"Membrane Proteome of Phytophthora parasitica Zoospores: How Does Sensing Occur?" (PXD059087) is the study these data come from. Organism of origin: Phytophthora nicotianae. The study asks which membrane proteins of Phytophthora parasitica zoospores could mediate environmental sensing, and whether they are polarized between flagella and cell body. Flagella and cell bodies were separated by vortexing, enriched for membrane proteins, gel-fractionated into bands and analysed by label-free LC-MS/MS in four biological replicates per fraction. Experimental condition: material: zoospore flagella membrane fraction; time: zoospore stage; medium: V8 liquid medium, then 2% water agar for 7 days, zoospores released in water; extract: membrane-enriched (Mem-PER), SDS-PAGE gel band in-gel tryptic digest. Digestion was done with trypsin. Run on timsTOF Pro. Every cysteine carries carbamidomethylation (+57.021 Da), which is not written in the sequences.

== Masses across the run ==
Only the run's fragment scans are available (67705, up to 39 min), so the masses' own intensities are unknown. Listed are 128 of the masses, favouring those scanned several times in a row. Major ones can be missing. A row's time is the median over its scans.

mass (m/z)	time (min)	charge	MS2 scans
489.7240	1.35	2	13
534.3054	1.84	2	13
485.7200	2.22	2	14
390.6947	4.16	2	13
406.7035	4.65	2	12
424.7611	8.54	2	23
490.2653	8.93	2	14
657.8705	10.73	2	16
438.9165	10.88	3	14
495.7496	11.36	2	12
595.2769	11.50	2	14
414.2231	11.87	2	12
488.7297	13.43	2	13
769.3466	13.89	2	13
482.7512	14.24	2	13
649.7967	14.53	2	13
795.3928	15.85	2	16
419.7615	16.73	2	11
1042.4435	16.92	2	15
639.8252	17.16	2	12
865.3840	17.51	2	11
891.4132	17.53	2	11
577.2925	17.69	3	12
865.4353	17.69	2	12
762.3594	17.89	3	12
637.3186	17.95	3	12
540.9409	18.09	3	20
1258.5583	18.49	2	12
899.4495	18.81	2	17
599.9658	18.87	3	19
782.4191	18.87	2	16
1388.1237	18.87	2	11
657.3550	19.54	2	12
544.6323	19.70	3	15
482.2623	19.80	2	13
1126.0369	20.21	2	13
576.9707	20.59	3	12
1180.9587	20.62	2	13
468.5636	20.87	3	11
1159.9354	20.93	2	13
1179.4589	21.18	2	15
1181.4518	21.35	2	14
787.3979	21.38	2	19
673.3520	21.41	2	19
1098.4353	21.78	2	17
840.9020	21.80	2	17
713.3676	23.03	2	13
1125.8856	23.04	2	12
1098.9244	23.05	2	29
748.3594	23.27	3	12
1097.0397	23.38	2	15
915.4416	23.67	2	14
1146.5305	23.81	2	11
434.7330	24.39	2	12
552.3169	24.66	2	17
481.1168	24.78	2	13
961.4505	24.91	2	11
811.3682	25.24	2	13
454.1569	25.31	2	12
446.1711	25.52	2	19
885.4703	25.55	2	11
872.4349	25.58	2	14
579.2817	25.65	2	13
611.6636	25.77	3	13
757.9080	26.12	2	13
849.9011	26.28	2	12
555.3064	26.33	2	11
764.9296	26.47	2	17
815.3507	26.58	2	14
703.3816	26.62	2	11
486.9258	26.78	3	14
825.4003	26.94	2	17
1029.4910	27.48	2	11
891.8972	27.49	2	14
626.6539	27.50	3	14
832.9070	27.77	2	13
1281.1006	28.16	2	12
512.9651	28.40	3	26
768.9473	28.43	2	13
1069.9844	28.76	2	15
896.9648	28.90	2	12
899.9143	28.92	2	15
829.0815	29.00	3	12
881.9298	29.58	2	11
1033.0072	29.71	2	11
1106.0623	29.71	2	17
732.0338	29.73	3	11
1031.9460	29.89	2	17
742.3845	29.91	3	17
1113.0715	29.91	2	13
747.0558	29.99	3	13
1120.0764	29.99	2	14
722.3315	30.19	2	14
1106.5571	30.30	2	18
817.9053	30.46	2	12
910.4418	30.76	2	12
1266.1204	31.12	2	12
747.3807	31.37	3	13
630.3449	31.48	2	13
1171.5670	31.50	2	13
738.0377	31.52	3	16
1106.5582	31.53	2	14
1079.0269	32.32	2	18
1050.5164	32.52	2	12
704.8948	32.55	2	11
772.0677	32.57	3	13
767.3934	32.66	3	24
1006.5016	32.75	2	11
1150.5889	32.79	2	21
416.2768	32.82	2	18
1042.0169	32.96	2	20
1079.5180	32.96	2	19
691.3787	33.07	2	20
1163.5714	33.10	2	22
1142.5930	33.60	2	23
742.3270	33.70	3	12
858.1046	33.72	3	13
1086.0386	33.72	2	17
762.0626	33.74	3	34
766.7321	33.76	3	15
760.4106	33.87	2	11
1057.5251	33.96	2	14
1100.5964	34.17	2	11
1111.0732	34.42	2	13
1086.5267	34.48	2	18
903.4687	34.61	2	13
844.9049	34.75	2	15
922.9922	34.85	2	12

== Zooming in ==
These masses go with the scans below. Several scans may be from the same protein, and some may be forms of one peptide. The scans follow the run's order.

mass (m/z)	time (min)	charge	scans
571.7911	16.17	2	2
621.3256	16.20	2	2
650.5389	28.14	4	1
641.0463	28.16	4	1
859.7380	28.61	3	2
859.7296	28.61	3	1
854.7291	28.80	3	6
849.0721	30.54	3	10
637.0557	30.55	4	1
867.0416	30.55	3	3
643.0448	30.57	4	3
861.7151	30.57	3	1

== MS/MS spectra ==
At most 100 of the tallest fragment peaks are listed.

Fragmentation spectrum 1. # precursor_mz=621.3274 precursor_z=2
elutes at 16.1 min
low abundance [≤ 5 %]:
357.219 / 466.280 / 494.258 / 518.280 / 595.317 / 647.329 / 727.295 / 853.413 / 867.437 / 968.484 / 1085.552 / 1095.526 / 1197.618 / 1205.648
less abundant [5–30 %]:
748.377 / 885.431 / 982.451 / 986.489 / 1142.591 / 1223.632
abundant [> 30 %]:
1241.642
Best match: VGVTHTEEELK
Chance of being right: 0.99
Protein: Cytochrome c1 (AM587_10009228, A0A0W8CW94)
Peak assignments: 357.22 = b4; 518.28 = y4; 595.32 = b6; 647.33 = y5; 748.38 = y6; 853.41 = b8; 867.44 = y7-18; 885.43 = y7; 968.48 = y8-18; 982.45 = b9; 986.49 = y8; 1085.55 = y9; 1095.53 = b10; 1142.59 = y10; 1241.64 = prec

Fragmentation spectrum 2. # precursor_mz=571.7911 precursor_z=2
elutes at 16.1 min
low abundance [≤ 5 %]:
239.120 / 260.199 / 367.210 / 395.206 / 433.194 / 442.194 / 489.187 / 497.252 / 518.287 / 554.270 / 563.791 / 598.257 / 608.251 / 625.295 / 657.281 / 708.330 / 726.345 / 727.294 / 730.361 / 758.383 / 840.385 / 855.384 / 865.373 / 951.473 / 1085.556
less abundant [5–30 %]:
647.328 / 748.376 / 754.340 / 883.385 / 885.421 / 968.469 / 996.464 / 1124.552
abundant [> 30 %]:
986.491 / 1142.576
Compared with scan 1, the neutral mass is about 99.07 Da lighter. Recurring here: that scan's y4, y5, y6, y7, y8 and y9. Moved by the same mass: scan 1's b8 to 754.34 (b7 here), b9 to 883.39 (b8 here), b10 to 996.46 (b9 here).
Best match: GVTHTEEELK
Chance of being right: 0.99
Protein: Cytochrome c1 (AM587_10009228, A0A0W8CW94)
Peak assignments: 260.20 = y2; 367.21 = a4; 395.21 = b4; 433.19 = b8-18(2+); 442.19 = b8(2+); 489.19 = int TEEE; 518.29 = y4; 625.30 = b6; 647.33 = y5; 726.35 = a7; 730.36 = y6-18; 748.38 = y6; 754.34 = b7; 855.38 = a8; 865.37 = b8-18; 883.39 = b8; 885.42 = y7; 968.47 = y8-18; 986.49 = y8; 996.46 = b9; 1085.56 = y9; 1142.58 = prec

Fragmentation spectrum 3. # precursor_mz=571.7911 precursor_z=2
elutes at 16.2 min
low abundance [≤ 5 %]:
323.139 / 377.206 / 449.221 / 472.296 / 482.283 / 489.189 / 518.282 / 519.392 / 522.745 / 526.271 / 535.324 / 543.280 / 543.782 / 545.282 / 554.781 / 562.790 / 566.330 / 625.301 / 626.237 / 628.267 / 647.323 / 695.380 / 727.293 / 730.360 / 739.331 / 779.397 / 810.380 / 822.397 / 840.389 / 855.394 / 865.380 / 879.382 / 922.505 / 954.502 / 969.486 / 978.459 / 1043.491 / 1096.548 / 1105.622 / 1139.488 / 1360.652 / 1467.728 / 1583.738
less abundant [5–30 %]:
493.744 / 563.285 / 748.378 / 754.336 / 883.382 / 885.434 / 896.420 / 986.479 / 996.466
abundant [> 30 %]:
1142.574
Same precursor as scan 2 and at about the same time. The peaks in common include scan 2's b7, b8, b9, y4, y5, y6, y7 and y8.
Best match: GVTHTEEELK
Chance of being right: 0.99
Protein: Cytochrome c1 (AM587_10009228, A0A0W8CW94)
Peak assignments: 493.74 = y8(2+); 518.28 = y4; 543.28 = y9(2+); 562.79 = prec-18(2+); 563.29 = prec-17(2+); 625.30 = b6; 647.32 = y5; 730.36 = y6-18; 748.38 = y6; 754.34 = b7; 865.38 = b8-18; 883.38 = b8; 885.43 = y7; 978.46 = b9-18; 986.48 = y8; 996.47 = b9; 1142.57 = prec

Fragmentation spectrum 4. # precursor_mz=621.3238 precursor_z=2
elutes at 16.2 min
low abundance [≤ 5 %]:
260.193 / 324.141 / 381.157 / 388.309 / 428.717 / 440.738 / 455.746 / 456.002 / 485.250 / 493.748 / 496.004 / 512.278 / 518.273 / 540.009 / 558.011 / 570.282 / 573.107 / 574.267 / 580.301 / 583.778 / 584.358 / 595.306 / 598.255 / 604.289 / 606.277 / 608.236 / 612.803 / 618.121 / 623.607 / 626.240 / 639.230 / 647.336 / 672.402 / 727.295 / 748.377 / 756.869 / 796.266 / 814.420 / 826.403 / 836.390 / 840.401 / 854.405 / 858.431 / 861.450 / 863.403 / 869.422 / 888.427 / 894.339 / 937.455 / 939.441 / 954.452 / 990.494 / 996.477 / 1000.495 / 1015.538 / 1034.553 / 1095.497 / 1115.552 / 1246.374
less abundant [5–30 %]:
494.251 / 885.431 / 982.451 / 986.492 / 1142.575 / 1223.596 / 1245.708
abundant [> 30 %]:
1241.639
Same precursor as scan 1 and at about the same time. Recurring here: that scan's b9, y4, y5, y6, y7, y8 and y10.
Best match: VGVTHTEEELK
Chance of being right: 0.99
Protein: Cytochrome c1 (AM587_10009228, A0A0W8CW94)
Peak assignments: 260.19 = y2; 493.75 = y8(2+); 518.27 = y4; 612.80 = prec-17(2+); 647.34 = y5; 748.38 = y6; 885.43 = y7; 954.45 = a9; 982.45 = b9; 986.49 = y8; 1142.58 = y10; 1241.64 = prec

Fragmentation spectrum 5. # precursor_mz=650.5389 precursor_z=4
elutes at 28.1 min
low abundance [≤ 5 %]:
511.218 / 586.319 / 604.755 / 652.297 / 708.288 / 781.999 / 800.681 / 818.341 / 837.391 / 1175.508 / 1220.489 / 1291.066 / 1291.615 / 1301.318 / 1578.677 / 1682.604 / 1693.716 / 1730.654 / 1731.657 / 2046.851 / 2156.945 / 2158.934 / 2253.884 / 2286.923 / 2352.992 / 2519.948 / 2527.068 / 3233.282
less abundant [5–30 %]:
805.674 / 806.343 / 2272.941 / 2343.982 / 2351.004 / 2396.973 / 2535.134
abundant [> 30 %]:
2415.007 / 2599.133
Best match: no confident match

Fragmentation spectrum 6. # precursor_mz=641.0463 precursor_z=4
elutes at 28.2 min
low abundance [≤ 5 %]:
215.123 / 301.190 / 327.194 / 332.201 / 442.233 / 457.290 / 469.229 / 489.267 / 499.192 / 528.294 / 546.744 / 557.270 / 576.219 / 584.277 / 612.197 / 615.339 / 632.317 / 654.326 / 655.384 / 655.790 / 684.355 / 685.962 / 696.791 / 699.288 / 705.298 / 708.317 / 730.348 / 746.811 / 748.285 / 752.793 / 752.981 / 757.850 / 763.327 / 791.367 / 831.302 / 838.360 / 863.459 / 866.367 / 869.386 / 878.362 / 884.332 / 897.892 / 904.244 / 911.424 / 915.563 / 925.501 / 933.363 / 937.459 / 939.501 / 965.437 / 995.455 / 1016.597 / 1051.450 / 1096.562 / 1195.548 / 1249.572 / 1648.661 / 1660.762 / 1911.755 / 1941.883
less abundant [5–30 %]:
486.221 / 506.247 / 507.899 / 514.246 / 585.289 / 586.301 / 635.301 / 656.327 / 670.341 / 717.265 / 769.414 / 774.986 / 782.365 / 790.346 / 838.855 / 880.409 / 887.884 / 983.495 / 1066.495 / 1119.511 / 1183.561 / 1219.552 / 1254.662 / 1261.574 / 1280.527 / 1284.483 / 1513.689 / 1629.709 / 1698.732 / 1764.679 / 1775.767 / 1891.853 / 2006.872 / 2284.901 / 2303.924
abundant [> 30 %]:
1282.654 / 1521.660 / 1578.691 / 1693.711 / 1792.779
Best match: AIAADIDVVDGPNDEGEM(ox)FERPGK
Chance of being right: 0.90
Protein: Cytochrome c1 (AM587_10009228, A0A0W8CW94)
Peak assignments: 301.19 = y3; 442.23 = b5; 457.29 = y4; 507.90 = y13(3+); 655.79 = y11(2+); 670.34 = b7; 769.41 = b8; 838.36 = y15-18(2+); 838.86 = y15-17(2+); 887.88 = y16-18(2+); 983.50 = b10; 1066.50 = y9; 1195.55 = y10; 1521.66 = y13; 1578.69 = y14; 1629.71 = y15-64; 1693.71 = y15; 1775.77 = y16-17; 1792.78 = y16; 1891.85 = y17; 2006.87 = y18

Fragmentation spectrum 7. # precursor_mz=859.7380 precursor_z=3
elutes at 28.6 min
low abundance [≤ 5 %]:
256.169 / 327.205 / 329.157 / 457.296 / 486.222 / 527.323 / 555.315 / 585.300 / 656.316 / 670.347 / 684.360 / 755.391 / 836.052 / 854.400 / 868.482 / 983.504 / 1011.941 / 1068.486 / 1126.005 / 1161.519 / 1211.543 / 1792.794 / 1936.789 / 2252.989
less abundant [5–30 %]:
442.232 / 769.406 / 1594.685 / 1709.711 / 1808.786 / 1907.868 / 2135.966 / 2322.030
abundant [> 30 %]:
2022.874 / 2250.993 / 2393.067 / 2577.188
Best match: AIAADIDVVDGPNDEGEM(diox)FERPGK
Chance of being right: 0.35
Protein: Cytochrome c1 (AM587_10009228, A0A0W8CW94), if the peptide is right
Peak assignments: 256.17 = b3; 327.21 = b4; 442.23 = b5; 457.30 = y4; 527.32 = a6; 555.32 = b6; 670.35 = b7; 769.41 = b8; 836.05 = y23(3+); 868.48 = b9; 983.50 = b10; 1011.94 = y18(2+); 1068.49 = y19(2+); 1126.01 = y20(2+); 1161.52 = y21(2+); 1211.54 = y10; 1594.69 = y14; 1709.71 = y15; 1808.79 = y16; 1907.87 = y17; 2022.87 = y18; 2135.97 = y19; 2250.99 = y20; 2322.03 = y21; 2393.07 = y22; 2577.19 = prec

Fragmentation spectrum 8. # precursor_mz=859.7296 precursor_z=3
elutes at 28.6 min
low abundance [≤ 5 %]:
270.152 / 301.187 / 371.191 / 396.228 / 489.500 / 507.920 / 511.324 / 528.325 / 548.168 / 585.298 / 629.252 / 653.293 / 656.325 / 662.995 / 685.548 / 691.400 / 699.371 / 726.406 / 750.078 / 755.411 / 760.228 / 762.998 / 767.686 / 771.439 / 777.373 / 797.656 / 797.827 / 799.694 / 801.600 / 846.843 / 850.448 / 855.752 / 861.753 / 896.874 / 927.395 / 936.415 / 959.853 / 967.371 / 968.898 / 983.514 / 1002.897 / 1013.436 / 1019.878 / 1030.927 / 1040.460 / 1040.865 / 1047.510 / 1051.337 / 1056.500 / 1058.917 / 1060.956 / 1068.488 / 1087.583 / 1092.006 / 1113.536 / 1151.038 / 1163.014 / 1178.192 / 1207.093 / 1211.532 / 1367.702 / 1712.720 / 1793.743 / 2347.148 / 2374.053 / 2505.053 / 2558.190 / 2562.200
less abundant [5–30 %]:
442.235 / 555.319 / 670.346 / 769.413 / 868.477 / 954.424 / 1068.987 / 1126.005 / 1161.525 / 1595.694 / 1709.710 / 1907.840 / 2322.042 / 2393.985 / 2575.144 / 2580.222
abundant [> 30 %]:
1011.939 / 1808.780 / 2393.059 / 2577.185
Compared with scan 6, this peptide measures about 16.01 Da heavier. The peaks in common include scan 6's b5, b7, b8, b10 and y3. Moved by the same mass: scan 6's y10 to 1211.53, y15 to 1709.71, y16 to 1808.78, y17 to 1907.84.
Best match: AIAADIDVVDGPNDEGEM(diox)FERPGK
Chance of being right: 0.85
Protein: Cytochrome c1 (AM587_10009228, A0A0W8CW94)
Peak assignments: 301.19 = y3; 371.19 = int IAAD; 442.24 = b5; 555.32 = b6; 670.35 = b7; 769.41 = b8; 846.84 = y15-17(2+); 868.48 = b9; 954.42 = y17(2+); 983.51 = b10; 1011.94 = y18(2+); 1068.49 = y19(2+); 1068.99 = y19(2+) iso1; 1126.01 = y20(2+); 1161.53 = y21(2+); 1211.53 = y10; 1709.71 = y15; 1808.78 = y16; 1907.84 = y17; 2322.04 = y21; 2374.05 = b22; 2393.06 = y22; 2577.19 = prec

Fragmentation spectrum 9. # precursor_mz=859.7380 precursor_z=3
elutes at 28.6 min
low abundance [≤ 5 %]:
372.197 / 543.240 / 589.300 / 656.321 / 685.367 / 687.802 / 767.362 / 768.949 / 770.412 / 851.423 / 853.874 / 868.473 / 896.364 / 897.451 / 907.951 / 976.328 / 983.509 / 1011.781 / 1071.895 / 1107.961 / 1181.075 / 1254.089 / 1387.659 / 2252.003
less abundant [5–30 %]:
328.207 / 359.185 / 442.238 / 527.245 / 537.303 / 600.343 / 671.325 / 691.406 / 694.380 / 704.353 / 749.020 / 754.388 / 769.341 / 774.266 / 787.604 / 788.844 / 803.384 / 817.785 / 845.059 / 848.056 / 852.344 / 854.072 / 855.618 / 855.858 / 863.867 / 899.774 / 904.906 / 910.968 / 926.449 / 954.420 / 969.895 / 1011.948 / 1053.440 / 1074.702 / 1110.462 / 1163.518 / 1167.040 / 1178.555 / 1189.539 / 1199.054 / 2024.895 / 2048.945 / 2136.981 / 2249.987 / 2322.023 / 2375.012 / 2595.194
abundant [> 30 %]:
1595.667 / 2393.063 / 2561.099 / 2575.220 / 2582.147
Best match: AIAADIDVVDGPNDEGEM(ox)FERP(ox)GK
Chance of being right: 0.35
Protein: Cytochrome c1 (AM587_10009228, A0A0W8CW94), if the peptide is right
Peak assignments: 442.24 = b5; 537.30 = b6-18; 769.34 = y13(2+); 788.84 = y14-18(2+); 854.07 = prec-17(3+); 868.47 = b9; 896.36 = y16-17(2+); 904.91 = y16(2+); 954.42 = y17(2+); 983.51 = b10; 1011.95 = y18(2+); 2322.02 = y21; 2375.01 = y22-18; 2393.06 = y22

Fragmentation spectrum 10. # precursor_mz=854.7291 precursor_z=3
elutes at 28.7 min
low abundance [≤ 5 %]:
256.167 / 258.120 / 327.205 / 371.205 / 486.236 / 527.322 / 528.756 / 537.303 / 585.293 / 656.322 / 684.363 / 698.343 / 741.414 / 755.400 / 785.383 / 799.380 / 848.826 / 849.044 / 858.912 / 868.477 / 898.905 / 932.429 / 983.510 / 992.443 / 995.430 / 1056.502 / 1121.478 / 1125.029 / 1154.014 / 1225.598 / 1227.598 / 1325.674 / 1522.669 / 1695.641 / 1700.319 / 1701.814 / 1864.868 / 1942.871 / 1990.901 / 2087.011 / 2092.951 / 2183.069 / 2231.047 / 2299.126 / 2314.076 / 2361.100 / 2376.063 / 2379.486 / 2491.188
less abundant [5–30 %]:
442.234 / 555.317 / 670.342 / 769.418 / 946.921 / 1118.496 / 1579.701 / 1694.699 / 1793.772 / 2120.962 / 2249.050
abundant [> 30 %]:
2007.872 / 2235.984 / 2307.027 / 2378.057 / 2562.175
Best match: AIAADIDVVDGPN(deam)DEGEM(ox)FERPGK
Chance of being right: 0.45
Not ruled out: AIAADIDVVDGPN(deam)DEGEMFERP(ox)GK (prob. 0.30)
Protein: Cytochrome c1 (AM587_10009228, A0A0W8CW94), if the peptide is right
Peak assignments (best match): 256.17 = b3; 327.21 = b4; 442.23 = b5; 527.32 = a6; 537.30 = b6-18; 555.32 = b6; 670.34 = b7; 741.41 = a8; 769.42 = b8; 868.48 = b9; 946.92 = y17(2+); 983.51 = b10; 995.43 = y18-18(2+); 1118.50 = y20(2+); 1154.01 = y21(2+); 1522.67 = y13; 1694.70 = y15; 1793.77 = y16; 2007.87 = y18; 2120.96 = y19; 2235.98 = y20; 2307.03 = y21; 2378.06 = y22; 2562.18 = prec

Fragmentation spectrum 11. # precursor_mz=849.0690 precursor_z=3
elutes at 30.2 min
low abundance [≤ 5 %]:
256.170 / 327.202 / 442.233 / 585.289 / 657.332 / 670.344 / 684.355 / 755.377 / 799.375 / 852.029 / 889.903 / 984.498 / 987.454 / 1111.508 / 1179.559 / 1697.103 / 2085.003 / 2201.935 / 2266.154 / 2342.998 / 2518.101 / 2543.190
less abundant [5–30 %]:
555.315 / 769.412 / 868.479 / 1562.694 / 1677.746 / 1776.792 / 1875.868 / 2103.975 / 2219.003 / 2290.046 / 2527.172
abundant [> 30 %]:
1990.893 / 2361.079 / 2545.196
Compared with scan 6, the neutral mass is about 15.97 Da lighter. Shared peaks include that scan's b5, b7 and b8. Moved by the same mass: that scan's y10 to 1179.56, y14 to 1562.69, y15 to 1677.75, y16 to 1776.79, y17 to 1875.87.
Best match: AIAADIDVVDGPNDEGEMFERPGK
Chance of being right: 0.90
Protein: Cytochrome c1 (AM587_10009228, A0A0W8CW94)
Peak assignments: 256.17 = b3; 327.20 = b4; 442.23 = b5; 555.32 = b6; 670.34 = b7; 769.41 = b8; 868.48 = b9; 1179.56 = y10; 1562.69 = y14; 1677.75 = y15; 1776.79 = y16; 1875.87 = y17; 1990.89 = y18; 2103.98 = y19; 2219.00 = y20; 2290.05 = y21; 2361.08 = y22; 2545.20 = prec

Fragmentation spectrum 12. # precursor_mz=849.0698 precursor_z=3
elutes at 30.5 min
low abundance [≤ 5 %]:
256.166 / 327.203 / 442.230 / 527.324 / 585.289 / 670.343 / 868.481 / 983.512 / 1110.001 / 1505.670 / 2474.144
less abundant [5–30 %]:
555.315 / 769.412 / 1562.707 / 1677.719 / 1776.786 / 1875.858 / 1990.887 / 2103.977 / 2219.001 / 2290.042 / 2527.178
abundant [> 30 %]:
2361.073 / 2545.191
Same precursor as scan 11 and at about the same time. Shared peaks include scan 11's y15, y16, y17, y18, y19, y20, y21 and y22.
Best match: AIAADIDVVDGPNDEGEMFERPGK
Chance of being right: 0.90
Protein: Cytochrome c1 (AM587_10009228, A0A0W8CW94)
Peak assignments: 256.17 = b3; 327.20 = b4; 442.23 = b5; 527.32 = a6; 555.32 = b6; 670.34 = b7; 769.41 = b8; 868.48 = b9; 983.51 = b10; 1110.00 = y20(2+); 1505.67 = y13; 1562.71 = y14; 1677.72 = y15; 1776.79 = y16; 1875.86 = y17; 1990.89 = y18; 2103.98 = y19; 2219.00 = y20; 2290.04 = y21; 2361.07 = y22; 2474.14 = y23; 2545.19 = prec

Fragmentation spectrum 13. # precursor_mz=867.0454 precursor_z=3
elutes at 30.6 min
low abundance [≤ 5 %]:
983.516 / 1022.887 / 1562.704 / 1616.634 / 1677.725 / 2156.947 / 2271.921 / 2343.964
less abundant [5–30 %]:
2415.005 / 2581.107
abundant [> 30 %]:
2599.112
Best match: AIAADIDVVDGPNDEGEM(ox)FERPGK and a calcium ion in place of two protons (+37.947 Da), position not fixed by the fragments
Chance of being right: 0.20
Not ruled out: AIAADIDVVDGPNDEGEMFERP(ox)GK with a calcium ion in place of two protons (+37.947 Da); the site is not settled (prob. 0.20)
Protein: Cytochrome c1 (AM587_10009228, A0A0W8CW94), if the peptide is right
Peak assignments (best match): 983.52 = b10; 1616.63 = y14; 2343.96 = y21; 2415.01 = y22

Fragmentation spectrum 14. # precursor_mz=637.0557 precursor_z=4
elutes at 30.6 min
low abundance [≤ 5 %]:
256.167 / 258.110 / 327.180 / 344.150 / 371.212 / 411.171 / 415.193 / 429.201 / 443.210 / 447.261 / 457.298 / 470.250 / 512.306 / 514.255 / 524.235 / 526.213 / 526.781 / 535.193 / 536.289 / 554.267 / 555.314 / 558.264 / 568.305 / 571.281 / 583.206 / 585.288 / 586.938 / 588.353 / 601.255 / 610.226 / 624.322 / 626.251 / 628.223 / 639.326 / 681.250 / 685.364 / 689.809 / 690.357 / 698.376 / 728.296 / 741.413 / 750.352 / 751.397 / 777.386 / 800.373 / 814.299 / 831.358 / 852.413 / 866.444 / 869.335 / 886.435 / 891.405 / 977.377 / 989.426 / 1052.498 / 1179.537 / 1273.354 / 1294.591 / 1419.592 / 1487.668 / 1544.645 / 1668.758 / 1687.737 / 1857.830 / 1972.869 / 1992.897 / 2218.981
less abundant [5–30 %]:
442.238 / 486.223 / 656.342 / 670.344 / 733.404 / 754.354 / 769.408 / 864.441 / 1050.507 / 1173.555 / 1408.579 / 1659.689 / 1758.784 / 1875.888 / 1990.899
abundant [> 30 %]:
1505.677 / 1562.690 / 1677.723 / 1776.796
The same neutral mass as scan 12, in a different charge state and at about the same time. Recurring here: that scan's b8, y13, y14, y15, y16, y17, y18 and y20.
Best match: AIAADIDVVDGPNDEGEMFERPGK
Chance of being right: 0.99
Protein: Cytochrome c1 (AM587_10009228, A0A0W8CW94)
Peak assignments: 256.17 = b3; 258.11 = int AAD; 344.15 = int DID; 429.20 = int DVVD; 442.24 = b5; 457.30 = y4; 555.31 = b6; 670.34 = b7; 733.40 = y6; 741.41 = a8; 751.40 = b8-18; 769.41 = b8; 864.44 = y7; 1050.51 = y9; 1052.50 = y19(2+); 1179.54 = y10; 1294.59 = y11; 1487.67 = y13-18; 1505.68 = y13; 1562.69 = y14; 1659.69 = y15-18; 1677.72 = y15; 1758.78 = y16-18; 1776.80 = y16; 1857.83 = y17-18; 1875.89 = y17; 1972.87 = y18-18; 1990.90 = y18; 2218.98 = y20

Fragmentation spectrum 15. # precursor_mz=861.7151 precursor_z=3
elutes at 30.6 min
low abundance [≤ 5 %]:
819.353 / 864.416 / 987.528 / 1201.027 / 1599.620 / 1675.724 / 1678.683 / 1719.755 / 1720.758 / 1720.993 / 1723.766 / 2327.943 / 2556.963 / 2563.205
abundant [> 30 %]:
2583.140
Best match: AIAADIDVVDGPNDEGEMFERPGK and a calcium ion in place of two protons (+37.947 Da), position not fixed by the fragments
Chance of being right: 0.25
Protein: Cytochrome c1 (AM587_10009228, A0A0W8CW94), if the peptide is right
Peak assignments: 2327.94 = y21; 2583.14 = prec

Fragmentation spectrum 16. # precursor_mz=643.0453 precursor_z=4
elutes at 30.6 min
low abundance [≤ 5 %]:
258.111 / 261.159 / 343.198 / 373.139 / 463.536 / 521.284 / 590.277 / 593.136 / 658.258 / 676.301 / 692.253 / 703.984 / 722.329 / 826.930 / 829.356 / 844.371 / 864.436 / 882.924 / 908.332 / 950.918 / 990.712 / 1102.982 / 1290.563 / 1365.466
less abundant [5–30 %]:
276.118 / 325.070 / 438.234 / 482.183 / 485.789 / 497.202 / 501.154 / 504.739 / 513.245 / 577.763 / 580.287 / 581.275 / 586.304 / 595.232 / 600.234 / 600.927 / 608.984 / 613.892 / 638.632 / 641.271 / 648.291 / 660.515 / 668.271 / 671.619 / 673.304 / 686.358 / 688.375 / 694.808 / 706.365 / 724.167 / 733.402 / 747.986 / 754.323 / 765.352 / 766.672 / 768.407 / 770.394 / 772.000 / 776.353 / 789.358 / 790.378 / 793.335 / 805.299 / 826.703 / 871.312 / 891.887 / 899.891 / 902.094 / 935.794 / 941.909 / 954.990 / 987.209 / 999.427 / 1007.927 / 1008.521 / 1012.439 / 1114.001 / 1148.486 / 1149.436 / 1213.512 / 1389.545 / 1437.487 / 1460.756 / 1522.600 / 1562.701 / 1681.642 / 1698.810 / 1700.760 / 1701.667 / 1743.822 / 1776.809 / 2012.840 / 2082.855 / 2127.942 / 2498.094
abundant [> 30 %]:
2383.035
Best match: AIAADIDVVDGPNDEGEMFERPGK, carrying an aluminium ion in place of three protons (+23.958 Da) at an undetermined site
Chance of being right: 0.40
Protein: Cytochrome c1 (AM587_10009228, A0A0W8CW94), if the peptide is right
Peak assignments: 581.28 = y10-18(2+); 590.28 = y10(2+); 600.93 = y16(3+); 733.40 = y6; 772.00 = y21(3+); 864.44 = y7; 891.89 = y16-18(2+); 941.91 = y17-17(2+); 999.43 = y18-17(2+); 1007.93 = y18(2+); 1148.49 = y21-18(2+); 1562.70 = y14; 1701.67 = y15; 2127.94 = y19; 2498.09 = y23

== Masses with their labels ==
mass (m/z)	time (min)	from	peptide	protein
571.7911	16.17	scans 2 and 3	GVTHTEEELK	Cytochrome c1 (A0A0W8CW94)
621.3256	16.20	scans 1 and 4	VGVTHTEEELK	Cytochrome c1 (A0A0W8CW94)
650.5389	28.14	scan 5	not assigned	-
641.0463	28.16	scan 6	AIAADIDVVDGPNDEGEM(ox)FERPGK	Cytochrome c1 (A0A0W8CW94)
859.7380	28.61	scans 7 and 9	AIAADIDVVDGPNDEGEM(diox)FERPGK (only a guess)	Cytochrome c1 (A0A0W8CW94), if the peptide is right
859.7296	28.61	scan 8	AIAADIDVVDGPNDEGEM(diox)FERPGK	Cytochrome c1 (A0A0W8CW94)
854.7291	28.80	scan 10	AIAADIDVVDGPN(deam)DEGEM(ox)FERPGK (only a guess)	Cytochrome c1 (A0A0W8CW94), if the peptide is right
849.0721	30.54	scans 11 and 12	AIAADIDVVDGPNDEGEMFERPGK	Cytochrome c1 (A0A0W8CW94)
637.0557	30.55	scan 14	AIAADIDVVDGPNDEGEMFERPGK	Cytochrome c1 (A0A0W8CW94)
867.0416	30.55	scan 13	AIAADIDVVDGPNDEGEM(ox)FERPGK, carrying a calcium ion in place of two protons (+37.947 Da) at an undetermined site (only a guess)	Cytochrome c1 (A0A0W8CW94), if the peptide is right
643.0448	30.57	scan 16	AIAADIDVVDGPNDEGEMFERPGK with an aluminium ion in place of three protons (+23.958 Da) (unlocalised) (only a guess)	Cytochrome c1 (A0A0W8CW94), if the peptide is right
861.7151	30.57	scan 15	AIAADIDVVDGPNDEGEMFERPGK with a calcium ion in place of two protons (+37.947 Da) (unlocalised) (only a guess)	Cytochrome c1 (A0A0W8CW94), if the peptide is right

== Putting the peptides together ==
- Scans 1, 2, 3, 4, 6, 8, 11, 12 and 14: 3 peptides of Cytochrome c1 (AM587_10009228, A0A0W8CW94). These scans cover residues 110-144 of its 297 residues. Scans 7, 9, 10, 13, 15 and 16 may belong here too.